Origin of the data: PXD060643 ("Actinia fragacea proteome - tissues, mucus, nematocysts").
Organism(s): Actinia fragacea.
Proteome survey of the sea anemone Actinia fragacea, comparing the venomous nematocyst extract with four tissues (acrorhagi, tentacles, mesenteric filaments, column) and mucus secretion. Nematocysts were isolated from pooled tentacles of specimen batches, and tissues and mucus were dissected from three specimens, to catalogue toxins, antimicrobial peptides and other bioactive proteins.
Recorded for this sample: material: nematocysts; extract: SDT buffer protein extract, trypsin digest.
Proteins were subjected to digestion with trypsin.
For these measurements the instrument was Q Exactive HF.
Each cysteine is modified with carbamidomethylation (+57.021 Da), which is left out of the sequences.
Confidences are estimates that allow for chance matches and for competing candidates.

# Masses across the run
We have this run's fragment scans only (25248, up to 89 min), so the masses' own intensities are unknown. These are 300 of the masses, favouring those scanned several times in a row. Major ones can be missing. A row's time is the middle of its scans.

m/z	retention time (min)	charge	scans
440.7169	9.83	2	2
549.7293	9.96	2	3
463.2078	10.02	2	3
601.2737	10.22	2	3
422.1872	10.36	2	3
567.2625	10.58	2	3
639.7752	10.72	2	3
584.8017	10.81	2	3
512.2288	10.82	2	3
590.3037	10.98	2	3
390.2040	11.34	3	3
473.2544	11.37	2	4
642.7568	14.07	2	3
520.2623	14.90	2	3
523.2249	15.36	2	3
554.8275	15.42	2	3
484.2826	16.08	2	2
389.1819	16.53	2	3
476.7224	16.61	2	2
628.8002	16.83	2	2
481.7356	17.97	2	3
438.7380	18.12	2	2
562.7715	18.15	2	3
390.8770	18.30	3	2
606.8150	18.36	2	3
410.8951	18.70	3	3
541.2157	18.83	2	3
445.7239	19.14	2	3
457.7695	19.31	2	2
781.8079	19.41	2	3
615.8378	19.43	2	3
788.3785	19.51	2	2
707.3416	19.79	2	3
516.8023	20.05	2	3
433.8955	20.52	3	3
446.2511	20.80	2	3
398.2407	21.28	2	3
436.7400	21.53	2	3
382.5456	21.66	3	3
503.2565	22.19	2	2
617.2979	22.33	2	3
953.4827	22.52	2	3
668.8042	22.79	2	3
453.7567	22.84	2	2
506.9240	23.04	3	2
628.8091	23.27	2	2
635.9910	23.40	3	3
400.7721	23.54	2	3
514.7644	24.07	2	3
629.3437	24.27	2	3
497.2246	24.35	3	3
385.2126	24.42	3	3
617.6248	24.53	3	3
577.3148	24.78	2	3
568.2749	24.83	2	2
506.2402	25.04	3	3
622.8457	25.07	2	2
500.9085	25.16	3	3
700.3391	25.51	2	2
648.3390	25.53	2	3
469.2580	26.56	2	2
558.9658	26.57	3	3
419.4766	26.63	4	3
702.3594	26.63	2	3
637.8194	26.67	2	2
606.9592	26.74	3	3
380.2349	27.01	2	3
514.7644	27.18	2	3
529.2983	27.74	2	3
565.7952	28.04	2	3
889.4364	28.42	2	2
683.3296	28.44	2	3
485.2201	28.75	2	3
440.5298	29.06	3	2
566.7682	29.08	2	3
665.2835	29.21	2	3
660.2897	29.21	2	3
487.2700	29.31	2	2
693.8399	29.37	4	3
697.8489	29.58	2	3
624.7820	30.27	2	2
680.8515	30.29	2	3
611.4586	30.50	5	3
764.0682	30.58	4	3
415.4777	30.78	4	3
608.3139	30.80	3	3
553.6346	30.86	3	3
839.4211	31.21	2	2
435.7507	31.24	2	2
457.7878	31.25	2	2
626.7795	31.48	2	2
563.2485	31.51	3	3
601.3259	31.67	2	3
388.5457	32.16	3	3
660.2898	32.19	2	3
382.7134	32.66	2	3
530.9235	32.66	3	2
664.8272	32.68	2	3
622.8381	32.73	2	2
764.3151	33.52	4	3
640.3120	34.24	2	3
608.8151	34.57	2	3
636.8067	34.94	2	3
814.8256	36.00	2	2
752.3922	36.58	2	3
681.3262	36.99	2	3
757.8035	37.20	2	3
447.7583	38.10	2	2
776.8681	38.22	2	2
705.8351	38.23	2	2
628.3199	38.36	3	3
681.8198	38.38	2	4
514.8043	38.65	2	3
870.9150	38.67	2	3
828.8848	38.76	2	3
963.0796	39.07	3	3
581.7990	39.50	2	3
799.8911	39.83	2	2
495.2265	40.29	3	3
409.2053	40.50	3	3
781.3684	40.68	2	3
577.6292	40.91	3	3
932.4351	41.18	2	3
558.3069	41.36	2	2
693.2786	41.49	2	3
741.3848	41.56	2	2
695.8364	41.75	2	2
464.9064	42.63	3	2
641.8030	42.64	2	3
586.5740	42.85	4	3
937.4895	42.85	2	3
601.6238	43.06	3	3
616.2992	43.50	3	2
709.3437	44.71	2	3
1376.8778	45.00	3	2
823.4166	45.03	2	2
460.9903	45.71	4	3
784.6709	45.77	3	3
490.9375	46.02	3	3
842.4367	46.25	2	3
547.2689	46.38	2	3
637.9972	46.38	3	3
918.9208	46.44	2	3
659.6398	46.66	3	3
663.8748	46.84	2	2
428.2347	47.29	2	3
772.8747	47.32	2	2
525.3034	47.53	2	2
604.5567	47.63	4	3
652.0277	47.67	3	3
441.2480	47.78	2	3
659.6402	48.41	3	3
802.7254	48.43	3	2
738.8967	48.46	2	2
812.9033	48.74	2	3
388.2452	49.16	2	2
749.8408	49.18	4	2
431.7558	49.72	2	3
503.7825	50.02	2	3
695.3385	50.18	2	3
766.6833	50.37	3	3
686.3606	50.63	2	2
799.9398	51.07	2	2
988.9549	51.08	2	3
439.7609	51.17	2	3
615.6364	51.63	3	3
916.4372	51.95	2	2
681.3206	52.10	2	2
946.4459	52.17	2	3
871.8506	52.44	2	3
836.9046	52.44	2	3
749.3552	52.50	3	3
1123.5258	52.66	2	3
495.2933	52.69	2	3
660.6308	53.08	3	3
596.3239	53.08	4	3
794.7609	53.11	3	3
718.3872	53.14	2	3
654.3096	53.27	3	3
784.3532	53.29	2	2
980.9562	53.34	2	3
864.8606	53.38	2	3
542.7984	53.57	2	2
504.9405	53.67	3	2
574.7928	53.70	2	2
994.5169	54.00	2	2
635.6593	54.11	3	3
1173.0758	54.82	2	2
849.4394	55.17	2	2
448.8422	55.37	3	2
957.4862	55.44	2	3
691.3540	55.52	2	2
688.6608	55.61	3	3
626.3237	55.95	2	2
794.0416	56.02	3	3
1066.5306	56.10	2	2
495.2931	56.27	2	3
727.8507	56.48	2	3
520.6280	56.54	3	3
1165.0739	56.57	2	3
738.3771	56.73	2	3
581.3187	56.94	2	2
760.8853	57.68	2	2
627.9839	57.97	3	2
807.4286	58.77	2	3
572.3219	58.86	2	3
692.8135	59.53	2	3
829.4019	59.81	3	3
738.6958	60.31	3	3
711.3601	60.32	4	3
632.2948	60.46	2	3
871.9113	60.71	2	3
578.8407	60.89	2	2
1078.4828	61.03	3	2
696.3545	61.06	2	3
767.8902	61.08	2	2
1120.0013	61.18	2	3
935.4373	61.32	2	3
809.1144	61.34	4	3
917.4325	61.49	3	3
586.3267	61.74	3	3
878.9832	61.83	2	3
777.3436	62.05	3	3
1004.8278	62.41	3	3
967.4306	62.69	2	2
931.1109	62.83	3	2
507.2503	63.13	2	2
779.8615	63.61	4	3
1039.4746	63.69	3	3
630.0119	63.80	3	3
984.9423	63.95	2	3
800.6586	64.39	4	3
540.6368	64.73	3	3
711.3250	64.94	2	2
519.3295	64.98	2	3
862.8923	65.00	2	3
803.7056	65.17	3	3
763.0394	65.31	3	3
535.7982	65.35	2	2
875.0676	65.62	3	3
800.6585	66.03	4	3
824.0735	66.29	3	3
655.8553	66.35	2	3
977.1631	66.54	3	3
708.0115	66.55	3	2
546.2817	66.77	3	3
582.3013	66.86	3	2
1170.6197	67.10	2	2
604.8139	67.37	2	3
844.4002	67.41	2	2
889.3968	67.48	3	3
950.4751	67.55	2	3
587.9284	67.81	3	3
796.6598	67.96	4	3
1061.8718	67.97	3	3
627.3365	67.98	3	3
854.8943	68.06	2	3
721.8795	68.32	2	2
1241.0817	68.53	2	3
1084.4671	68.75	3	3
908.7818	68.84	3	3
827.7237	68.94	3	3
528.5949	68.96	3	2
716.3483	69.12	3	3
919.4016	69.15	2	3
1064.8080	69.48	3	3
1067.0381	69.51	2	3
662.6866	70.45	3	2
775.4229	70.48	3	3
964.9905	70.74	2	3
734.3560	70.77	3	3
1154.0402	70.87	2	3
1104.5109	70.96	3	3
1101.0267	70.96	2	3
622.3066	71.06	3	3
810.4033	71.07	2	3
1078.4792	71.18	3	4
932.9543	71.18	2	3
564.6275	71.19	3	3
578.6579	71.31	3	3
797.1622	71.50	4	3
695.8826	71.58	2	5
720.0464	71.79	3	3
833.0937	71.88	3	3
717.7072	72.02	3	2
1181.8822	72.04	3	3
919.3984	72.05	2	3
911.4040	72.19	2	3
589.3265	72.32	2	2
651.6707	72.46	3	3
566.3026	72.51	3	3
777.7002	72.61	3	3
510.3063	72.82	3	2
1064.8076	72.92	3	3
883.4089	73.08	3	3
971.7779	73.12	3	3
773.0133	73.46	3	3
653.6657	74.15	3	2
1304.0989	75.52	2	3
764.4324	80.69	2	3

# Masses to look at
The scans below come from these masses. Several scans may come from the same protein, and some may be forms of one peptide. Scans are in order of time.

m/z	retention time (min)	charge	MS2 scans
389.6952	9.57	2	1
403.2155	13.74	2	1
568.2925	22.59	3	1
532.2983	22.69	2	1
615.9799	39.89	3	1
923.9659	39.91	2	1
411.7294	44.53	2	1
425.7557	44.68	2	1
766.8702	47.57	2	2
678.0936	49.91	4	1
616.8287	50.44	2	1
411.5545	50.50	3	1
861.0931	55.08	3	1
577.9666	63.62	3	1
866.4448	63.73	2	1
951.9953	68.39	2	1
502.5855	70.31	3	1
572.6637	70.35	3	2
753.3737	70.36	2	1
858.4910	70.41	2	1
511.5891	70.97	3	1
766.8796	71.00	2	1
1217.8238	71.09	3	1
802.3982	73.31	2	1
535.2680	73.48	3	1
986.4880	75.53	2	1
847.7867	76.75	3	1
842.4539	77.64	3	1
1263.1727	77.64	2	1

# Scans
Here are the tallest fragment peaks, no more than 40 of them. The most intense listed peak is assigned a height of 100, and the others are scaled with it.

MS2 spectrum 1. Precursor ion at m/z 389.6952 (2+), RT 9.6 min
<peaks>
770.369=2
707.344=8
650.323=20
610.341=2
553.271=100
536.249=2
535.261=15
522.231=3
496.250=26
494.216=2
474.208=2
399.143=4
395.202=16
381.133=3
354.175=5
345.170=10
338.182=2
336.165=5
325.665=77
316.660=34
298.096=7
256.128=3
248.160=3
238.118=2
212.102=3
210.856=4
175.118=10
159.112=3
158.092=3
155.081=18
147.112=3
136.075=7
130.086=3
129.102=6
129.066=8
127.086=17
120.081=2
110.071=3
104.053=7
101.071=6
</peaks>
Sequence: AGPGTGYR [firm, 99%]
From: Lysosome-associated membrane glycoprotein 5 (LOC116291686, A0A6P8HQ03, Actinia tenebrosa)
Identified fragments: 101.07 a2 | 127.09 internal-GP-CO | 129.07 b2 | 136.08 immonium Y | 155.08 internal-GP | 158.09 y1-NH3 | 175.12 y1 | 212.10 internal-GPG | 238.12 internal-PGT-H2O | 256.13 internal-PGT | 316.66 y6-H2O++ | 325.67 y6++ | 338.18 y2 | 345.17 y7-H2O++ | 354.18 y7++ | 395.20 y3 | 496.25 y4 | 535.26 y5-H2O | 536.25 y5-NH3 | 553.27 y5 | 650.32 y6 | 707.34 y7

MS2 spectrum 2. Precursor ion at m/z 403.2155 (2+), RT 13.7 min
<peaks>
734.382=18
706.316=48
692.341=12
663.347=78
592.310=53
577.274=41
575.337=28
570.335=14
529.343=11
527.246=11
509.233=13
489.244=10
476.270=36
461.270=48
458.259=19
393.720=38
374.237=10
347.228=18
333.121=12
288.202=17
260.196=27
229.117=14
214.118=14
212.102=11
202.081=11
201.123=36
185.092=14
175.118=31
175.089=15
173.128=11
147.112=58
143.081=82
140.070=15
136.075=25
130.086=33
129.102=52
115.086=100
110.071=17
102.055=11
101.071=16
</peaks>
Sequence: AAAMSNLK [firm, 99%]
From: Retinal dehydrogenase 1-like (LOC116289168, A0A6P8HH62, Actinia tenebrosa)
Identified fragments: 115.09 a2 | 129.10 y1-H2O | 130.09 y1-NH3 | 143.08 b2 | 147.11 y1 | 202.08 internal-SN | 214.12 b3 | 260.20 y2 | 333.12 internal-MSN | 374.24 y3 | 461.27 y4 | 592.31 y5 | 663.35 y6 | 734.38 y7

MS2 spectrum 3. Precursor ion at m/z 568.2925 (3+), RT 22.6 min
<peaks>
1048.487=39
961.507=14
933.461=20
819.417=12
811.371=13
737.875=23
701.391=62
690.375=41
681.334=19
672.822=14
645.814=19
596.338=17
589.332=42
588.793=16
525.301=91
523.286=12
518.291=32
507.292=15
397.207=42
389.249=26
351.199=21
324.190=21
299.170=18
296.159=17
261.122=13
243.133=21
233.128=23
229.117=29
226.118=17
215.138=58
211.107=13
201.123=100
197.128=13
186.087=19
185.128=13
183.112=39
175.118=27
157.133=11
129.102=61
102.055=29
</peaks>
Sequence: EVLANKDNETAETIR [firm, 99%]
From: Stress-70 protein, mitochondrial-like (LOC116296580, A0A6P8HYV7, Actinia tenebrosa)
Identified fragments: 102.06 a1 | 157.13 internal-LA-CO | 175.12 y1 | 185.13 internal-LA | 186.09 internal-AN | 197.13 internal-TI-H2O | 201.12 a2 | 211.11 b2-H2O | 215.14 internal-TI | 229.12 b2 | 299.17 internal-LAN | 324.19 b3-H2O | 389.25 y3 | 518.29 y4 | 588.79 y10++ | 589.33 y5 | 645.81 y11++ | 672.82 y12-NH3++ | 681.33 y12++ | 690.38 y6 | 737.88 y13++ | 819.42 y7 | 933.46 y8 | 1048.49 y9

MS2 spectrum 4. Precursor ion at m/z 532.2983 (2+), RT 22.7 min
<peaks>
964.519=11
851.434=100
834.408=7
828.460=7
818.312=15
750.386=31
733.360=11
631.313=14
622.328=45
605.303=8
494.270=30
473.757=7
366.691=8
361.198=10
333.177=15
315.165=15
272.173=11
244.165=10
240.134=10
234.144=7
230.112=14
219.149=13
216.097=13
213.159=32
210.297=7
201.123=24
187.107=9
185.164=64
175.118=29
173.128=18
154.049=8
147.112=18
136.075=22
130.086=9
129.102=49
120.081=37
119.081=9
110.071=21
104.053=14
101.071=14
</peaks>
Sequence: VLTQQGYVR [firm, 99%]
From: Carboxylic ester hydrolase (LOC116296680, A0A6P8I7D5, Actinia tenebrosa)
Identified fragments: 101.07 immonium Q | 136.08 immonium Y | 175.12 y1 | 185.16 a2 | 213.16 b2 | 230.11 internal-TQ | 473.76 y8-H2O++ | 494.27 y4 | 605.30 y5-NH3 | 622.33 y5 | 733.36 y6-NH3 | 750.39 y6 | 834.41 y7-NH3 | 851.43 y7 | 964.52 y8

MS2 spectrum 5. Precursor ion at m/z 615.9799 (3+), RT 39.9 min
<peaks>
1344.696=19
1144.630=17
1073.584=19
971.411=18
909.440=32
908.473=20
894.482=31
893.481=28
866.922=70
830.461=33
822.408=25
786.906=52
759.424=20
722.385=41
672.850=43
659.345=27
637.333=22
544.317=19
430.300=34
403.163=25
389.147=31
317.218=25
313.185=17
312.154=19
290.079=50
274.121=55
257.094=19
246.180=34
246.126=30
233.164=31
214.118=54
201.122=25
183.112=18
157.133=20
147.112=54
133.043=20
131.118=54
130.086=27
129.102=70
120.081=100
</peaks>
Sequence: ICEVAEADKADVDIAVK [firm, 99%]
From: Retinal dehydrogenase 1-like (LOC116289168, A0A6P8HH62, Actinia tenebrosa)
Identified fragments: 129.10 y1-H2O | 130.09 y1-NH3 | 133.04 immonium C(cam) | 147.11 y1 | 246.13 a2 | 246.18 y2 | 274.12 b2 | 290.08 internal-CE | 317.22 y3 | 389.15 internal-CEV | 403.16 b3 | 430.30 y4 | 637.33 y12++ | 672.85 y13++ | 722.39 y14++ | 759.42 y7 | 786.91 y15++ | 830.46 y8 | 866.92 y16++ | 1073.58 y10 | 1344.70 y13

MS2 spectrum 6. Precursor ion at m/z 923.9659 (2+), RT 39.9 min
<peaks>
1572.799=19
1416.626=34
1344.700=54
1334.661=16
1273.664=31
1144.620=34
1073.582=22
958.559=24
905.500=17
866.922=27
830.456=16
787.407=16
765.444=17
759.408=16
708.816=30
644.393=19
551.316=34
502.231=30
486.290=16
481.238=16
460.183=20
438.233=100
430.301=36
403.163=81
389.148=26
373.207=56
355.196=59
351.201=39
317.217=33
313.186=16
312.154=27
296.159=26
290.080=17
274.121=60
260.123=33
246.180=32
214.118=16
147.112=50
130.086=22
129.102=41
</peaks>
Sequence: ICEVAEADKADVDIAVK via the M+1 peak [firm, 99%]
From: Retinal dehydrogenase 1-like (LOC116289168, A0A6P8HH62, Actinia tenebrosa)
Identified fragments: 129.10 y1-H2O | 130.09 y1-NH3 | 147.11 y1 | 246.18 y2 | 274.12 b2 | 290.08 internal-CE | 317.22 y3 | 389.15 internal-CEV | 403.16 b3 | 430.30 y4 | 460.18 internal-CEVA | 502.23 b4 | 644.39 y6 | 708.82 b13++ | 830.46 y8 | 866.92 y16++ | 958.56 y9 | 1073.58 y10 | 1144.62 y11 | 1273.66 y12 | 1344.70 y13 | 1416.63 b13 | 1572.80 y15

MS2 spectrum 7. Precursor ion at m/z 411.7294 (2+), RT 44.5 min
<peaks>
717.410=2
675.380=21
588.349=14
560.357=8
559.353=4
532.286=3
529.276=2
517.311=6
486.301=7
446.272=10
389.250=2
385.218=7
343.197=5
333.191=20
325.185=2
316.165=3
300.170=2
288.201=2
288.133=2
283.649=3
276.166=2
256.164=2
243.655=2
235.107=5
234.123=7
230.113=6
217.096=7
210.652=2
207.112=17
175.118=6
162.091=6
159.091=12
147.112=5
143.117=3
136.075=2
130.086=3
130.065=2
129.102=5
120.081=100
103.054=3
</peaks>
Sequence: FSAALWK [firm, 99%]
From: Dehydrogenase/reductase SDR family member 4-like (LOC116300110, A0A6P8I9N7, Actinia tenebrosa)
Identified fragments: 120.08 immonium F | 129.10 y1-H2O | 130.09 y1-NH3 | 147.11 y1 | 159.09 immonium W | 207.11 a2 | 217.10 b2-H2O | 230.11 internal-SAA | 235.11 b2 | 256.16 internal-AAL | 288.13 b3-H2O | 300.17 internal-LW | 316.17 y2-NH3 | 333.19 y2 | 343.20 internal-SAAL | 446.27 y3 | 517.31 y4 | 588.35 y5 | 675.38 y6

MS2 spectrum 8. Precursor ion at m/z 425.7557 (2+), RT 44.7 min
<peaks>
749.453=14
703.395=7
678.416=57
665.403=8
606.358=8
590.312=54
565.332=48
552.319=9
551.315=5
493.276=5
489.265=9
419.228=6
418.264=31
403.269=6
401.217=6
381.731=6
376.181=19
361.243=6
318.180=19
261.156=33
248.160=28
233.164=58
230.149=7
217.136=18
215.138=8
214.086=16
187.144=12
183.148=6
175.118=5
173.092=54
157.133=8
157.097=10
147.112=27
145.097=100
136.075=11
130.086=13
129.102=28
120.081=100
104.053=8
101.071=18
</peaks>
Sequence: TALFGLTK [firm, 99%]
From: Dehydrogenase/reductase SDR family member 4-like (LOC116300110, A0A6P8I9N7, Actinia tenebrosa)
Identified fragments: 120.08 immonium F | 129.10 y1-H2O | 130.09 y1-NH3 | 145.10 a2 | 147.11 y1 | 173.09 b2 | 187.14 internal-LT-CO | 215.14 internal-LT | 230.15 y2-H2O | 248.16 y2 | 318.18 internal-LFG | 361.24 y3 | 418.26 y4 | 419.23 internal-FGLT | 565.33 y5 | 678.42 y6 | 749.45 y7

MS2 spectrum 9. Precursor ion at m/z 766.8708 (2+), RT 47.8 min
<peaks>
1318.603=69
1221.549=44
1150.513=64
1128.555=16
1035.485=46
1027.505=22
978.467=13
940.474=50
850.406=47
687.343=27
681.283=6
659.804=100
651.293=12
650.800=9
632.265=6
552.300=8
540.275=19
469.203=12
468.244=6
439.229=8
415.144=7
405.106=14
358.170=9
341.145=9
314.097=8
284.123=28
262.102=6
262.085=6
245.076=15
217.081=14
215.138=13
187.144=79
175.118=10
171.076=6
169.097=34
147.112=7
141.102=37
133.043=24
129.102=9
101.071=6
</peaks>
Sequence: TIPADGQYFTYTR [firm, 99%]
From: Retinal dehydrogenase 1-like (LOC116289168, A0A6P8HH62, Actinia tenebrosa)
Identified fragments: 101.07 immonium Q | 141.10 internal-PA-CO | 169.10 internal-PA | 175.12 y1 | 187.14 a2 | 215.14 b2 | 284.12 internal-PAD | 341.15 internal-PADG | 439.23 y3 | 469.20 internal-PADGQ | 540.28 y4 | 632.27 internal-PADGQY | 650.80 y11-H2O++ | 651.29 y11-NH3++ | 659.80 y11++ | 687.34 y5 | 850.41 y6 | 978.47 y7 | 1035.49 y8 | 1150.51 y9 | 1221.55 y10 | 1318.60 y11

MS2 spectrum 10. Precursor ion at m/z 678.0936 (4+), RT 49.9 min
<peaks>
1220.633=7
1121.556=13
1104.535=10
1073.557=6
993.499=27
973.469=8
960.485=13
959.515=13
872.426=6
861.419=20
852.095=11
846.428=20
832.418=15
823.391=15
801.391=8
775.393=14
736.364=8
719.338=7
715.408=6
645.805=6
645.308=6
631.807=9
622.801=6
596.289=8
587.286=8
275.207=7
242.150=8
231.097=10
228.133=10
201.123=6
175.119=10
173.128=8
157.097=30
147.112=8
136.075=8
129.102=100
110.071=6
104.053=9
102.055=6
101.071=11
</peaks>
Sequence: GVATNPHVQAAATEAAVQGISGAMSDKK [good, 90%]
From: Secretory carrier-associated membrane protein (LOC116299979, A0A6P8IDT1, Actinia tenebrosa)
Identified fragments: 101.07 immonium Q | 102.06 immonium E | 104.05 immonium M | 110.07 immonium H | 129.10 a2 | 147.11 y1 | 157.10 b2 | 173.13 internal-IS-CO | 201.12 internal-IS | 228.13 b3 | 231.10 internal-TE | 242.15 internal-AAV | 275.21 y2 | 719.34 y7-NH3 | 736.36 y7 | 823.39 y8 | 832.42 y17++ | 993.50 y10 | 1104.54 y11-NH3 | 1121.56 y11 | 1220.63 y12

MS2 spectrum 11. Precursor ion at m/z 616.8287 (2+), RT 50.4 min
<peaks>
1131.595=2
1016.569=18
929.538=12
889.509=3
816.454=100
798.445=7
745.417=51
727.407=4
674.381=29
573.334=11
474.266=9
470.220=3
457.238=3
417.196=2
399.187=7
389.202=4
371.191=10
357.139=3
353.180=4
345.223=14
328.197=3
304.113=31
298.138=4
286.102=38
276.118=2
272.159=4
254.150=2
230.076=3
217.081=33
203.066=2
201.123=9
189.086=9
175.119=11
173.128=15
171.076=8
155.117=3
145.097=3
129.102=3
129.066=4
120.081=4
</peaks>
Sequence: TDSIAATVEGLR [firm, 99%]
From: Lysosome-associated membrane glycoprotein 5 (LOC116291686, A0A6P8HQ03, Actinia tenebrosa)
Identified fragments: 173.13 internal-SI-CO | 175.12 y1 | 189.09 a2 | 201.12 internal-SI | 203.07 internal-DS | 217.08 b2 | 254.15 internal-SIA-H2O | 272.16 internal-SIA | 276.12 a3 | 286.10 b3-H2O | 304.11 b3 | 328.20 y3-NH3 | 345.22 y3 | 389.20 a4 | 399.19 b4-H2O | 417.20 b4 | 457.24 y4-NH3 | 470.22 b5-H2O | 474.27 y4 | 573.33 y5 | 674.38 y6 | 727.41 y7-H2O | 745.42 y7 | 798.45 y8-H2O | 816.45 y8 | 929.54 y9 | 1016.57 y10 | 1131.60 y11

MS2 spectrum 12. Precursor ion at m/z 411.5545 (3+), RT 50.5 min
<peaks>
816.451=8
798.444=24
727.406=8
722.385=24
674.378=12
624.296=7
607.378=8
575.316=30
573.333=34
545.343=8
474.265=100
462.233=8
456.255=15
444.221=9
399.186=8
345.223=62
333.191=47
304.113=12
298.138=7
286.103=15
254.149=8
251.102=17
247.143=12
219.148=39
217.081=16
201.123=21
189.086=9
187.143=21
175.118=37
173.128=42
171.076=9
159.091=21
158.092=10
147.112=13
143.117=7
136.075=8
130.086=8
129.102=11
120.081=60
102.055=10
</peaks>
Same neutral mass as scan 11, in a different charge state and at about the same time. Shared peaks include that scan's b2, b3, y1, y3, y4, y5, y6 and y8.
Sequence: TDSIAATVEGLR [firm, 99%]
From: Lysosome-associated membrane glycoprotein 5 (LOC116291686, A0A6P8HQ03, Actinia tenebrosa)
Identified fragments: 102.06 immonium E | 158.09 y1-NH3 | 173.13 internal-SI-CO | 175.12 y1 | 189.09 a2 | 201.12 internal-SI | 217.08 b2 | 286.10 b3-H2O | 304.11 b3 | 345.22 y3 | 399.19 b4-H2O | 456.26 y4-H2O | 474.27 y4 | 573.33 y5 | 674.38 y6 | 727.41 y7-H2O | 798.44 y8-H2O | 816.45 y8

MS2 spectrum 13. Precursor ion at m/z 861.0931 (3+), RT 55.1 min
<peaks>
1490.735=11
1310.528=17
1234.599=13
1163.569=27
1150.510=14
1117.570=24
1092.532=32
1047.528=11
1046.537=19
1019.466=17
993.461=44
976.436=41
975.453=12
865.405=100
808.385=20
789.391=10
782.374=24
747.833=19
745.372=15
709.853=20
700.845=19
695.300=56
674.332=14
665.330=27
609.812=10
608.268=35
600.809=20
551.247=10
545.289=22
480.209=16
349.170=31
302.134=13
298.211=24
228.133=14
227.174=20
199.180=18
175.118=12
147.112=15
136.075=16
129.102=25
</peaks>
Compared with scan 10, this peptide measures about 128.09 Da lighter. Recurring here: that scan's b3 and y1. Moved by the same mass: that scan's y7 to 608.27 (y6 here), y8 to 695.30 (y7 here), y10 to 865.41 (y9 here), y11 to 993.46 (y10 here), y12 to 1092.53 (y11 here).
Sequence: GVATNPHVQAAATEAAVQGISGAMSDK [firm, 99%]
From: Secretory carrier-associated membrane protein (LOC116299979, A0A6P8IDT1, Actinia tenebrosa)
Identified fragments: 129.10 a2 | 147.11 y1 | 228.13 b3 | 302.13 internal-ATE | 349.17 y3 | 480.21 y4 | 551.25 y5 | 600.81 b13-H2O++ | 608.27 y6 | 609.81 b13++ | 665.33 b14-H2O++ | 674.33 b14++ | 695.30 y7 | 700.85 b15-H2O++ | 709.85 b15++ | 745.37 b16++ | 808.39 y8 | 865.41 y9 | 975.45 y10-H2O | 976.44 y10-NH3 | 993.46 y10 | 1046.54 b11 | 1092.53 y11 | 1117.57 b12 | 1163.57 y12 | 1234.60 y13

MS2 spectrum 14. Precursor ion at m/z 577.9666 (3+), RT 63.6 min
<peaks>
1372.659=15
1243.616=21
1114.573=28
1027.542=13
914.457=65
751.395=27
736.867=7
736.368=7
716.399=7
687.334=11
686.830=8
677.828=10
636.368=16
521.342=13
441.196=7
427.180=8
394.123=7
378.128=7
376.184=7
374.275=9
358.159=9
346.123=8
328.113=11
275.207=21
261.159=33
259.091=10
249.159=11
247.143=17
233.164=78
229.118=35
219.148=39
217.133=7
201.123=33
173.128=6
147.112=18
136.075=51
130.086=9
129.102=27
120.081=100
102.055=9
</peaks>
Sequence: IFVEESIYDDFVKK [firm, 99%]
From: Retinal dehydrogenase 1-like (LOC116289168, A0A6P8HH62, Actinia tenebrosa)
Identified fragments: 102.06 immonium E | 120.08 immonium F | 129.10 y1-H2O | 130.09 y1-NH3 | 136.08 immonium Y | 147.11 y1 | 173.13 internal-SI-CO | 201.12 internal-SI | 219.15 internal-FV-CO | 229.12 internal-VE | 233.16 a2 | 247.14 internal-FV | 259.09 internal-EE | 261.16 b2 | 275.21 y2 | 328.11 internal-EES-H2O | 346.12 internal-EES | 358.16 internal-VEE | 374.28 y3 | 376.18 internal-FVE | 378.13 internal-DDF | 394.12 internal-YDD | 521.34 y4 | 636.37 y5 | 677.83 y11-H2O++ | 686.83 y11++ | 687.33 b6-H2O | 736.37 y12++ | 736.87 y12++ 13C | 751.40 y6 | 914.46 y7 | 1027.54 y8 | 1114.57 y9 | 1243.62 y10 | 1372.66 y11

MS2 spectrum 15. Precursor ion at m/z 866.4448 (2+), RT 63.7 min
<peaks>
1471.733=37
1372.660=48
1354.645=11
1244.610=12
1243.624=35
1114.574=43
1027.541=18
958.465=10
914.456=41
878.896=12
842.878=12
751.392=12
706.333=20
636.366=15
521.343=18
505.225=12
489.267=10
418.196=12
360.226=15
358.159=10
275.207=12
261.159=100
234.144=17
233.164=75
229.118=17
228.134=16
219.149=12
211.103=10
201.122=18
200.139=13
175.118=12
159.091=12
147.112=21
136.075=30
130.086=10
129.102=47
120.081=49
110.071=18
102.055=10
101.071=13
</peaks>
The same neutral mass as scan 14, in a different charge state and at about the same time. Shared peaks include scan 14's y4, y5, y6, y7, y8, y9, y10 and y11.
Sequence: IFVEESIYDDFVKK [firm, 99%]
From: Retinal dehydrogenase 1-like (LOC116289168, A0A6P8HH62, Actinia tenebrosa)
Identified fragments: 102.06 immonium E | 120.08 immonium F | 129.10 y1-H2O | 130.09 y1-NH3 | 136.08 immonium Y | 147.11 y1 | 201.12 internal-SI | 229.12 internal-VE | 233.16 a2 | 261.16 b2 | 275.21 y2 | 358.16 internal-VEE | 360.23 b3 | 489.27 b4 | 505.23 internal-FVEE | 521.34 y4 | 636.37 y5 | 751.39 y6 | 914.46 y7 | 1027.54 y8 | 1114.57 y9 | 1243.62 y10 | 1354.65 y11-H2O | 1372.66 y11 | 1471.73 y12

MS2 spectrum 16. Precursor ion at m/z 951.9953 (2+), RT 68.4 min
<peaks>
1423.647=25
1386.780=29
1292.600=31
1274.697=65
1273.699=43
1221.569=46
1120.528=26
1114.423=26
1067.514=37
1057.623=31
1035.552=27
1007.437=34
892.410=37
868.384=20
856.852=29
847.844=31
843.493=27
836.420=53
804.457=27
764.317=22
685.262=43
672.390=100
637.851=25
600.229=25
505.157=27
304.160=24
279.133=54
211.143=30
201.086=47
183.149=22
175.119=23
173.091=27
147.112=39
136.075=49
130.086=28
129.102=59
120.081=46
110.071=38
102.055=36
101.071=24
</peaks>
Sequence: EAVGCLSETLAVPVESLK via the M+1 peak [tentative, 50%]
From: Poly [ADP-ribose] polymerase (LOC116286293, A0A6P8GYL0, Actinia tenebrosa), if the peptide is right
Identified fragments: 102.06 a1 | 129.10 y1-H2O | 130.09 y1-NH3 | 147.11 y1 | 173.09 a2 | 201.09 b2 | 672.39 y6

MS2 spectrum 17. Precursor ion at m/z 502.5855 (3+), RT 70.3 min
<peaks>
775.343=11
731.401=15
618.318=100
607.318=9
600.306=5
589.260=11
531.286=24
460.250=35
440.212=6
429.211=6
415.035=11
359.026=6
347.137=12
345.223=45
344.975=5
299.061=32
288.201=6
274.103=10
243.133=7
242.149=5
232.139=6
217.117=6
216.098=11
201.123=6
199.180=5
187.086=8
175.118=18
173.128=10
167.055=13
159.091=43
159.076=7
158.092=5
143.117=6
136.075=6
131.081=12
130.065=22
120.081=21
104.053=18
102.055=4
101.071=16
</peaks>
Sequence: M[+15.9949]AQLEWLSADLGR [firm, 99%]
From: Lysosome-associated membrane glycoprotein 5 (LOC116291686, A0A6P8HQ03, Actinia tenebrosa)
Identified fragments: 101.07 immonium Q | 102.06 immonium E | 104.05 immonium M | 131.08 internal-SA-CO | 158.09 y1-NH3 | 159.08 internal-SA | 159.09 immonium W | 173.13 internal-LS-CO | 175.12 y1 | 201.12 internal-LS | 232.14 y2 | 242.15 internal-QL | 243.13 internal-LE | 274.10 internal-SAD | 345.22 y3 | 347.14 b3 | 429.21 internal-LEW | 460.25 y4 | 531.29 y5 | 589.26 b5 | 600.31 y6-H2O | 618.32 y6 | 731.40 y7 | 775.34 b6

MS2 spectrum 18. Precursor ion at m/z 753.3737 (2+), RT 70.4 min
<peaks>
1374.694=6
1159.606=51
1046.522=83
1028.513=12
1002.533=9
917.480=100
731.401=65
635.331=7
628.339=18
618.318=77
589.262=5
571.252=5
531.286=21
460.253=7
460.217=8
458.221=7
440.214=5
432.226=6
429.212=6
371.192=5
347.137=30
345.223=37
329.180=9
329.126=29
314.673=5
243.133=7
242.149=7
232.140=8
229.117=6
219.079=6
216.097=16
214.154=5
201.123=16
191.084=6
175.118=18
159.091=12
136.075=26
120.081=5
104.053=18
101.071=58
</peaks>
The same neutral mass as scan 17, in a different charge state and at about the same time. The peaks in common include scan 17's b5, y1, y2, y3, y4, y5, y6 and y7.
Sequence: M[+15.9949]AQLEWLSADLGR [firm, 99%]
From: Lysosome-associated membrane glycoprotein 5 (LOC116291686, A0A6P8HQ03, Actinia tenebrosa)
Identified fragments: 101.07 immonium Q | 104.05 immonium M | 159.09 immonium W | 175.12 y1 | 191.08 a2 | 201.12 internal-LS | 214.15 internal-QL-CO | 219.08 b2 | 229.12 internal-DL | 232.14 y2 | 242.15 internal-QL | 243.13 internal-LE | 329.13 b3-H2O | 345.22 y3 | 347.14 b3 | 371.19 internal-QLE | 429.21 internal-LEW | 432.23 a4 | 460.22 b4 | 460.25 y4 | 531.29 y5 | 571.25 b5-H2O | 589.26 b5 | 618.32 y6 | 635.33 y11-H2O++ | 731.40 y7 | 917.48 y8 | 1028.51 y9-H2O | 1046.52 y9 | 1159.61 y10

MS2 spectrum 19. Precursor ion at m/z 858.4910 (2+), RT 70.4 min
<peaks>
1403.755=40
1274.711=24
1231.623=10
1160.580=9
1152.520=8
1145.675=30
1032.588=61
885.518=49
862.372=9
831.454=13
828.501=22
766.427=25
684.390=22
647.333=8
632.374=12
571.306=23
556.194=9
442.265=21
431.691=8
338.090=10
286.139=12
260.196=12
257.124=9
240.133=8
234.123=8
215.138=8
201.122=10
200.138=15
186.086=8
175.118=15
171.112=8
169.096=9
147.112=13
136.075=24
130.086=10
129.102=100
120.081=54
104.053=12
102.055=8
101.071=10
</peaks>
Sequence: IAKEEIFGPVMQILK [firm, 99%]
From: Retinal dehydrogenase 1-like (LOC116289168, A0A6P8HH62, Actinia tenebrosa)
Identified fragments: 101.07 immonium Q | 102.06 immonium E | 104.05 immonium M | 120.08 immonium F | 129.10 y1-H2O | 130.09 y1-NH3 | 147.11 y1 | 200.14 internal-AK | 260.20 y2 | 442.27 b4 | 571.31 b5 | 632.37 y5 | 684.39 b6 | 766.43 y13++ | 828.50 y7 | 831.45 b7 | 885.52 y8 | 1032.59 y9 | 1145.68 y10 | 1274.71 y11 | 1403.76 y12

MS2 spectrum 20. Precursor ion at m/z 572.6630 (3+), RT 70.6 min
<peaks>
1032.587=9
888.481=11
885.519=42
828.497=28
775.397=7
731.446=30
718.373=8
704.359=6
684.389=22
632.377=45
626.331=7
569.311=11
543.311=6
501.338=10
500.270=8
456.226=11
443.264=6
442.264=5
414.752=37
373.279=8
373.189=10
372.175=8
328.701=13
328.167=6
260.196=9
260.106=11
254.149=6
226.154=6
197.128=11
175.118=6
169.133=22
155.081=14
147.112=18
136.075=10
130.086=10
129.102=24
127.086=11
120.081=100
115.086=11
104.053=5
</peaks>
Same neutral mass as scan 19, at another charge and at about the same time. Recurring here: scan 19's b4, b6, y1, y2, y5, y7, y8 and y9.
Sequence: IAKEEIFGPVMQILK [firm, 99%]
From: Retinal dehydrogenase 1-like (LOC116289168, A0A6P8HH62, Actinia tenebrosa)
Identified fragments: 104.05 immonium M | 120.08 immonium F | 127.09 internal-GP-CO | 129.10 y1-H2O | 130.09 y1-NH3 | 147.11 y1 | 155.08 internal-GP | 169.13 internal-PV-CO | 197.13 internal-PV | 254.15 internal-GPV | 260.11 internal-MQ | 260.20 y2 | 328.17 internal-PVM | 372.18 internal-EEI | 373.19 internal-MQI | 373.28 y3 | 414.75 y7++ | 442.26 b4 | 443.26 y8++ | 456.23 internal-PVMQ | 500.27 internal-KEEI | 501.34 y4 | 569.31 internal-PVMQI | 632.38 y5 | 684.39 b6 | 731.45 y6 | 828.50 y7 | 885.52 y8 | 888.48 b8 | 1032.59 y9

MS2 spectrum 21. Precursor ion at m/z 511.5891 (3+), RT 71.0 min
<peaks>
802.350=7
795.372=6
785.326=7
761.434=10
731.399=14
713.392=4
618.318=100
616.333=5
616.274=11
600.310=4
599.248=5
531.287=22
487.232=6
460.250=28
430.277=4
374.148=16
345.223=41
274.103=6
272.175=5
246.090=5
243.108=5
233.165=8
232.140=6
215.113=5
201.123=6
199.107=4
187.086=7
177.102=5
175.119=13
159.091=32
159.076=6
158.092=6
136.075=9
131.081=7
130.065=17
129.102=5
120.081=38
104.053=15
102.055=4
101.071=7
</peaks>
Against scan 17, the neutral mass is about 27.01 Da heavier. Recurring here: that scan's y1, y2, y3, y4, y5, y6 and y7. Shifted by that mass: scan 17's b3 to 374.15, b5 to 616.27, b6 to 802.35.
Sequence: [+43.0058]-MAQLEWLSADLGR [good, 85%]
From: Lysosome-associated membrane glycoprotein 5 (LOC116291686, A0A6P8HQ03, Actinia tenebrosa)
Identified fragments: 101.07 immonium Q | 102.06 immonium E | 104.05 immonium M | 131.08 internal-SA-CO | 158.09 y1-NH3 | 159.08 internal-SA | 159.09 immonium W | 175.12 y1 | 201.12 internal-LS | 215.11 y2-NH3 | 232.14 y2 | 246.09 b2 | 274.10 internal-SAD | 345.22 y3 | 374.15 b3 | 460.25 y4 | 487.23 b4 | 531.29 y5 | 599.25 b5-NH3 | 600.31 y6-H2O | 616.27 b5 | 618.32 y6 | 713.39 y7-H2O | 731.40 y7 | 785.33 b6-NH3 | 802.35 b6

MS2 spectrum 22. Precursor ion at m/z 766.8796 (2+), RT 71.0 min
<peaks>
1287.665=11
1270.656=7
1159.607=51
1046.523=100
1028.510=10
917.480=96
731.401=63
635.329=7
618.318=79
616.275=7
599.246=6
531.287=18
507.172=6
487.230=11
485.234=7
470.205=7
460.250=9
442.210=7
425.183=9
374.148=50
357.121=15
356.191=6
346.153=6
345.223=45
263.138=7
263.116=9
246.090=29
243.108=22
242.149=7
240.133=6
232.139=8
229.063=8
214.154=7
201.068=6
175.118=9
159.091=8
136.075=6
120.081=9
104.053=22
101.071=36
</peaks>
The same neutral mass as scan 21, at another charge and at about the same time. Recurring here: scan 21's b5, y1, y2, y3, y4, y5, y6 and y7.
Sequence: [+43.0058]-MAQLEWLSADLGR [fair, 65%]
From: Lysosome-associated membrane glycoprotein 5 (LOC116291686, A0A6P8HQ03, Actinia tenebrosa), if the peptide is right
Identified fragments: 101.07 immonium Q | 104.05 immonium M | 159.09 immonium W | 175.12 y1 | 214.15 internal-QL-CO | 232.14 y2 | 242.15 internal-QL | 246.09 b2 | 345.22 y3 | 346.15 a3 | 357.12 b3-NH3 | 374.15 b3 | 460.25 y4 | 470.21 b4-NH3 | 487.23 b4 | 531.29 y5 | 599.25 b5-NH3 | 616.28 b5 | 618.32 y6 | 635.33 y11-H2O++ | 731.40 y7 | 917.48 y8 | 1028.51 y9-H2O | 1046.52 y9 | 1159.61 y10 | 1287.67 y11

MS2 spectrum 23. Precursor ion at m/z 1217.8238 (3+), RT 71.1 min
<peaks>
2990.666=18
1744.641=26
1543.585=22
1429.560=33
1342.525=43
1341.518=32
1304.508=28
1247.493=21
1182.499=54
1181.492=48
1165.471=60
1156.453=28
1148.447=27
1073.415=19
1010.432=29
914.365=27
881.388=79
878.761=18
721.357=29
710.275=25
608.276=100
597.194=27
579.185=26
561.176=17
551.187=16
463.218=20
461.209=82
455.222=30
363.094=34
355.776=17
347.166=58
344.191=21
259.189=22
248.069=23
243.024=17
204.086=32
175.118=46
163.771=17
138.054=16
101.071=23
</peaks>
Sequence: SCDSFIGFGTSYPASAQMNSNSCGN[+0.9840]ECIFNGDR [fair, 70%]; else SCDSFIGFGTSYPASAQMNSN[+0.9840]SCGNECIFNGDR [speculative, 20%]
Too few site-determining ions to place the modification firmly.
From: Uncharacterized skeletal organic matrix protein 5-like (LOC116303606, A0A6P8IS24, Actinia tenebrosa)
Identified fragments (top candidate): 101.07 immonium Q | 175.12 y1 | 248.07 b2 | 347.17 y3 | 363.09 b3 | 455.22 internal-PASAQ | 461.21 y4 | 463.22 internal-DSFI | 579.19 b5-H2O | 597.19 b5 | 608.28 y5 | 710.28 b6 | 721.36 y6 | 881.39 y7 | 914.37 b8 | 1010.43 y8 | 1156.45 y21-H2O++ | 1165.47 y21++ | 1182.50 y10 | 1304.51 b12-H2O | 1342.53 y11 | 1429.56 y12 | 1543.59 y13 | 1744.64 y15

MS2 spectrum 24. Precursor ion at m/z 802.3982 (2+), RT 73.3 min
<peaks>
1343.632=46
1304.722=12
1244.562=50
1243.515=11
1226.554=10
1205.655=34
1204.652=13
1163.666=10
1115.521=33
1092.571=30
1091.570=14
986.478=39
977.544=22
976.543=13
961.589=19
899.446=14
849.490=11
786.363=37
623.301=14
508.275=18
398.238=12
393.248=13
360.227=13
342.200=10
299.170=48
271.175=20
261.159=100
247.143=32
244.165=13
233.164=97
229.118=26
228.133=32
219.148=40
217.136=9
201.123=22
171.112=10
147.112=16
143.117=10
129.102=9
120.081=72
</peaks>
Against scan 15, the neutral mass is about 128.09 Da lighter. Recurring here: that scan's b2, b3 and y1. Shifted by that mass: scan 15's y4 to 393.25 (y3 here), y5 to 508.28 (y4 here), y6 to 623.30 (y5 here), y7 to 786.36 (y6 here), y8 to 899.45 (y7 here).
Sequence: IFVEESIYDDFVK [firm, 99%]
From: Retinal dehydrogenase 1-like (LOC116289168, A0A6P8HH62, Actinia tenebrosa)
Identified fragments: 120.08 immonium F | 129.10 y1-H2O | 147.11 y1 | 201.12 internal-SI | 219.15 internal-FV-CO | 229.12 internal-VE | 233.16 a2 | 247.14 internal-FV | 261.16 b2 | 360.23 b3 | 393.25 y3 | 508.28 y4 | 623.30 y5 | 786.36 y6 | 899.45 y7 | 986.48 y8 | 1115.52 y9 | 1226.55 y10-H2O | 1244.56 y10 | 1343.63 y11

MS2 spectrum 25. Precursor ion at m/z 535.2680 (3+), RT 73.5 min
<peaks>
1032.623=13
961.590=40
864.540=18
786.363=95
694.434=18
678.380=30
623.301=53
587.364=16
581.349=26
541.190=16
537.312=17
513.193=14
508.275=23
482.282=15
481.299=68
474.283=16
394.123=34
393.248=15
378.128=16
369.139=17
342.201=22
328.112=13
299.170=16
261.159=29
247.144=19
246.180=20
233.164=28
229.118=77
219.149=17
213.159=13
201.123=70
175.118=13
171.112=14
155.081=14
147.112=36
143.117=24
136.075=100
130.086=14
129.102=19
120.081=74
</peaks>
Same neutral mass as scan 24, in a different charge state and at about the same time. Recurring here: that scan's b2, y1, y3, y4, y5 and y6.
Sequence: IFVEESIYDDFVK [firm, 99%]
From: Retinal dehydrogenase 1-like (LOC116289168, A0A6P8HH62, Actinia tenebrosa)
Identified fragments: 120.08 immonium F | 129.10 y1-H2O | 130.09 y1-NH3 | 136.08 immonium Y | 147.11 y1 | 201.12 internal-SI | 219.15 internal-FV-CO | 229.12 internal-VE | 233.16 a2 | 246.18 y2 | 247.14 internal-FV | 261.16 b2 | 378.13 internal-DDF | 393.25 y3 | 394.12 internal-YDD | 508.28 y4 | 541.19 internal-YDDF | 623.30 y5 | 786.36 y6

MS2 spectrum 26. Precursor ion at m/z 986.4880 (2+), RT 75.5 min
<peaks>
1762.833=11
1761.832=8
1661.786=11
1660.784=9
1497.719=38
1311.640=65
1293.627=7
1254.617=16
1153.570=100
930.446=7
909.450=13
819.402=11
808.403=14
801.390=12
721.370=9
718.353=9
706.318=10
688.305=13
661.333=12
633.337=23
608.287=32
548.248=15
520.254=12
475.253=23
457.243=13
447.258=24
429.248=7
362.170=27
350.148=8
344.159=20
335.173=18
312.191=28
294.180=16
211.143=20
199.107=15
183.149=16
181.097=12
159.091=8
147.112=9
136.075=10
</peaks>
Sequence: LPTYWGTPFTSICLGMK [firm, 99%]
From: Uncharacterized skeletal organic matrix protein 5-like (LOC116303606, A0A6P8IS24, Actinia tenebrosa)
Identified fragments: 136.08 immonium Y | 147.11 y1 | 159.09 immonium W | 181.10 internal-PT-H2O | 183.15 a2 | 199.11 internal-PT | 211.14 b2 | 294.18 b3-H2O | 312.19 b3 | 335.17 y3 | 344.16 internal-PTY-H2O | 350.15 internal-YW | 362.17 internal-PTY | 447.26 a4 | 457.24 b4-H2O | 475.25 b4 | 520.25 y9-NH3++ | 548.25 internal-PTYW | 608.29 y5 | 633.34 a5 | 661.33 b5 | 706.32 internal-PTYWGT | 718.35 b6 | 721.37 y6 | 801.39 b7-H2O | 808.40 y7 | 819.40 b7 | 909.45 y8 | 1153.57 y10 | 1254.62 y11 | 1293.63 y12-H2O | 1311.64 y12 | 1497.72 y13 | 1660.78 y14 | 1661.79 y14 13C | 1761.83 y15 | 1762.83 y15 13C

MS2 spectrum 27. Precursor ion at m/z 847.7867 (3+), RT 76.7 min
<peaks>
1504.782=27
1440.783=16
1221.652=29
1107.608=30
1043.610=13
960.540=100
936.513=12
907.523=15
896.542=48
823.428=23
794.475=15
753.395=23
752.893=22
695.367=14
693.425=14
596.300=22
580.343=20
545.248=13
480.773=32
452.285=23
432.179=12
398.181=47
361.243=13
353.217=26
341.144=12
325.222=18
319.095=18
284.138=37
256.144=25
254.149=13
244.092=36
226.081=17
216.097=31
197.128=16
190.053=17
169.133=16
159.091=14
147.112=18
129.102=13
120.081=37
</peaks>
Sequence: NEPVGVVGAITPWNFPLM[+15.9949]LETLK [firm, 99%]
From: Retinal dehydrogenase 1-like (LOC116289168, A0A6P8HH62, Actinia tenebrosa)
Identified fragments: 120.08 immonium F | 129.10 y1-H2O | 147.11 y1 | 159.09 immonium W | 169.13 internal-PV-CO | 197.13 internal-PV | 216.10 a2 | 226.08 b2-H2O | 244.09 b2 | 254.15 internal-PVG | 256.14 internal-PW-CO | 284.14 internal-PW | 341.14 b3 | 353.22 internal-PVGV | 361.24 y3 | 398.18 internal-PWN | 452.29 internal-PVGVV | 480.77 y8++ | 545.25 internal-PWNF | 596.30 b6 | 695.37 b7 | 752.89 y12++ | 753.40 y12++ 13C | 823.43 b9 | 896.54 y8-CH4SO | 936.51 b10 | 960.54 y8 | 1043.61 y9-CH4SO | 1107.61 y9 | 1221.65 y10 | 1440.78 y12-CH4SO | 1504.78 y12

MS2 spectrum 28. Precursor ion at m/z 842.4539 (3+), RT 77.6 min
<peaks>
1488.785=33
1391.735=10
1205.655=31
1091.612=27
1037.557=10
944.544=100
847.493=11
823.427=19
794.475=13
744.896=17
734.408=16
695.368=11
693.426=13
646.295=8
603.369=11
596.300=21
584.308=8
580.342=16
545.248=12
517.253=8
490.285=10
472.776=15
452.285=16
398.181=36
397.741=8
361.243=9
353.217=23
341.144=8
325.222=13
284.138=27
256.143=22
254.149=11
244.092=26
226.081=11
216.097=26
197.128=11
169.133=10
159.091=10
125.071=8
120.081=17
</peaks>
Compared with scan 27, this peptide measures about 16.00 Da lighter. Recurring here: scan 27's b2, b3, b6, b7, b9 and y3. Shifted by that mass, divided by the ion's charge: that scan's y8 to 944.54, y8++ to 472.78, y9 to 1091.61, y10 to 1205.66, y12 to 1488.79.
Sequence: NEPVGVVGAITPWNFPLMLETLK [firm, 99%]
From: Retinal dehydrogenase 1-like (LOC116289168, A0A6P8HH62, Actinia tenebrosa)
Identified fragments: 120.08 immonium F | 159.09 immonium W | 169.13 internal-PV-CO | 197.13 internal-PV | 216.10 a2 | 226.08 b2-H2O | 244.09 b2 | 254.15 internal-PVG | 256.14 internal-PW-CO | 284.14 internal-PW | 341.14 b3 | 353.22 internal-PVGV | 361.24 y3 | 398.18 internal-PWN | 452.29 internal-PVGVV | 472.78 y8++ | 490.29 y4 | 545.25 internal-PWNF | 584.31 internal-PLMLE | 596.30 b6 | 603.37 y5 | 695.37 b7 | 734.41 y6 | 744.90 y12++ | 823.43 b9 | 847.49 y7 | 944.54 y8 | 1037.56 b11 | 1091.61 y9 | 1205.66 y10 | 1391.74 y11 | 1488.79 y12

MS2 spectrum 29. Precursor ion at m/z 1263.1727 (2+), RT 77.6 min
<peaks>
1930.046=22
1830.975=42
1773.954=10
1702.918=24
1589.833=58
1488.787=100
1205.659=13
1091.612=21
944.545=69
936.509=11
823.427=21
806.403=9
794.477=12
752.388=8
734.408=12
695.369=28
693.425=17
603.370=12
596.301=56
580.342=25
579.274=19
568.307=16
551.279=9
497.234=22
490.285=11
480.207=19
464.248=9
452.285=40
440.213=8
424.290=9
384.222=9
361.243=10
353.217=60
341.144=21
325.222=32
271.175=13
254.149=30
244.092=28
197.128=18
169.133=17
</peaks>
Same neutral mass as scan 28, in a different charge state and at about the same time. Recurring here: scan 28's y3, y4, y5, y6, y8, y9, y10 and y12.
Sequence: NEPVGVVGAITPWNFPLMLETLK [firm, 99%]
From: Retinal dehydrogenase 1-like (LOC116289168, A0A6P8HH62, Actinia tenebrosa)
Identified fragments: 169.13 internal-PV-CO | 197.13 internal-PV | 244.09 b2 | 254.15 internal-PVG | 341.14 b3 | 353.22 internal-PVGV | 361.24 y3 | 440.21 b4 | 452.29 internal-PVGVV | 480.21 b5-NH3 | 490.29 y4 | 497.23 b5 | 568.31 a6 | 579.27 b6-NH3 | 596.30 b6 | 603.37 y5 | 695.37 b7 | 734.41 y6 | 752.39 b8 | 806.40 b9-NH3 | 823.43 b9 | 936.51 b10 | 944.55 y8 | 1091.61 y9 | 1205.66 y10 | 1488.79 y12 | 1589.83 y13 | 1702.92 y14 | 1773.95 y15 | 1830.98 y16 | 1930.05 y17

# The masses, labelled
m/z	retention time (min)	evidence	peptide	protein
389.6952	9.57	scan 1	AGPGTGYR	Lysosome-associated membrane glycoprotein 5 (A0A6P8HQ03)
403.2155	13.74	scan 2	AAAMSNLK	Retinal dehydrogenase 1-like (A0A6P8HH62)
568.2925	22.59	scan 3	EVLANKDNETAETIR	Stress-70 protein, mitochondrial-like (A0A6P8HYV7)
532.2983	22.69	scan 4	VLTQQGYVR	Carboxylic ester hydrolase (A0A6P8I7D5)
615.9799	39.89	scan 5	ICEVAEADKADVDIAVK	Retinal dehydrogenase 1-like (A0A6P8HH62)
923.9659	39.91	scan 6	ICEVAEADKADVDIAVK via the M+1 peak	Retinal dehydrogenase 1-like (A0A6P8HH62)
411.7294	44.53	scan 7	FSAALWK	Dehydrogenase/reductase SDR family member 4-like (A0A6P8I9N7)
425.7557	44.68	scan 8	TALFGLTK	Dehydrogenase/reductase SDR family member 4-like (A0A6P8I9N7)
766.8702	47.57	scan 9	TIPADGQYFTYTR	Retinal dehydrogenase 1-like (A0A6P8HH62)
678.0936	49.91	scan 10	GVATNPHVQAAATEAAVQGISGAMSDKK	Secretory carrier-associated membrane protein (A0A6P8IDT1)
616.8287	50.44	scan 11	TDSIAATVEGLR	Lysosome-associated membrane glycoprotein 5 (A0A6P8HQ03)
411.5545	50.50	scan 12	TDSIAATVEGLR	Lysosome-associated membrane glycoprotein 5 (A0A6P8HQ03)
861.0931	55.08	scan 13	GVATNPHVQAAATEAAVQGISGAMSDK	Secretory carrier-associated membrane protein (A0A6P8IDT1)
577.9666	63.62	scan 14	IFVEESIYDDFVKK	Retinal dehydrogenase 1-like (A0A6P8HH62)
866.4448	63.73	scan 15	IFVEESIYDDFVKK	Retinal dehydrogenase 1-like (A0A6P8HH62)
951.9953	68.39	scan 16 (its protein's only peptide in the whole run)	EAVGCLSETLAVPVESLK via the M+1 peak (uncertain)	Poly [ADP-ribose] polymerase (A0A6P8GYL0), if the peptide is right (rests on one peptide)
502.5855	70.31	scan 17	M[+15.9949]AQLEWLSADLGR	Lysosome-associated membrane glycoprotein 5 (A0A6P8HQ03)
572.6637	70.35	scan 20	IAKEEIFGPVMQILK	Retinal dehydrogenase 1-like (A0A6P8HH62)
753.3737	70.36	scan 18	M[+15.9949]AQLEWLSADLGR	Lysosome-associated membrane glycoprotein 5 (A0A6P8HQ03)
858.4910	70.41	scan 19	IAKEEIFGPVMQILK	Retinal dehydrogenase 1-like (A0A6P8HH62)
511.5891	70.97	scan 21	[+43.0058]-MAQLEWLSADLGR	Lysosome-associated membrane glycoprotein 5 (A0A6P8HQ03)
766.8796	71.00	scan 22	[+43.0058]-MAQLEWLSADLGR (uncertain)	Lysosome-associated membrane glycoprotein 5 (A0A6P8HQ03), if the peptide is right
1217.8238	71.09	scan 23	SCDSFIGFGTSYPASAQMNSNSCGN[+0.9840]ECIFNGDR (site uncertain)	Uncharacterized skeletal organic matrix protein 5-like (A0A6P8IS24)
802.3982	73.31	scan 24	IFVEESIYDDFVK	Retinal dehydrogenase 1-like (A0A6P8HH62)
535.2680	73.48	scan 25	IFVEESIYDDFVK	Retinal dehydrogenase 1-like (A0A6P8HH62)
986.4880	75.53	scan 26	LPTYWGTPFTSICLGMK	Uncharacterized skeletal organic matrix protein 5-like (A0A6P8IS24)
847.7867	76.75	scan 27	NEPVGVVGAITPWNFPLM[+15.9949]LETLK	Retinal dehydrogenase 1-like (A0A6P8HH62)
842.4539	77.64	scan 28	NEPVGVVGAITPWNFPLMLETLK	Retinal dehydrogenase 1-like (A0A6P8HH62)
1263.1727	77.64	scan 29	NEPVGVVGAITPWNFPLMLETLK	Retinal dehydrogenase 1-like (A0A6P8HH62)

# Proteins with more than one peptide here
- Scans 1, 11, 12, 17, 18 and 21: 3 peptides of Lysosome-associated membrane glycoprotein 5 (LOC116291686, A0A6P8HQ03, Actinia tenebrosa). These scans cover residues 324-336, 348-359 and 428-435 of its 437 residues. Scan 22 may belong here too.
- Scans 2, 5, 6, 9, 14, 15, 19, 20, 24, 25, 27, 28 and 29: 7 peptides of Retinal dehydrogenase 1-like (LOC116289168, A0A6P8HH62, Actinia tenebrosa). These scans cover residues 37-53, 131-166, 244-251, 296-309 and 383-397 of its 488 residues.
- Scans 7 and 8: 2 peptides of Dehydrogenase/reductase SDR family member 4-like (LOC116300110, A0A6P8I9N7, Actinia tenebrosa). These scans cover residues 186-193 and 218-224 of its 277 residues.
- Scans 10 and 13: 2 peptides of Secretory carrier-associated membrane protein (LOC116299979, A0A6P8IDT1, Actinia tenebrosa). These scans cover residues 312-339 of its 339 residues.
- Scans 23 and 26: 2 peptides of Uncharacterized skeletal organic matrix protein 5-like (LOC116303606, A0A6P8IS24, Actinia tenebrosa). These scans cover residues 54-70 and 152-184 of its 198 residues.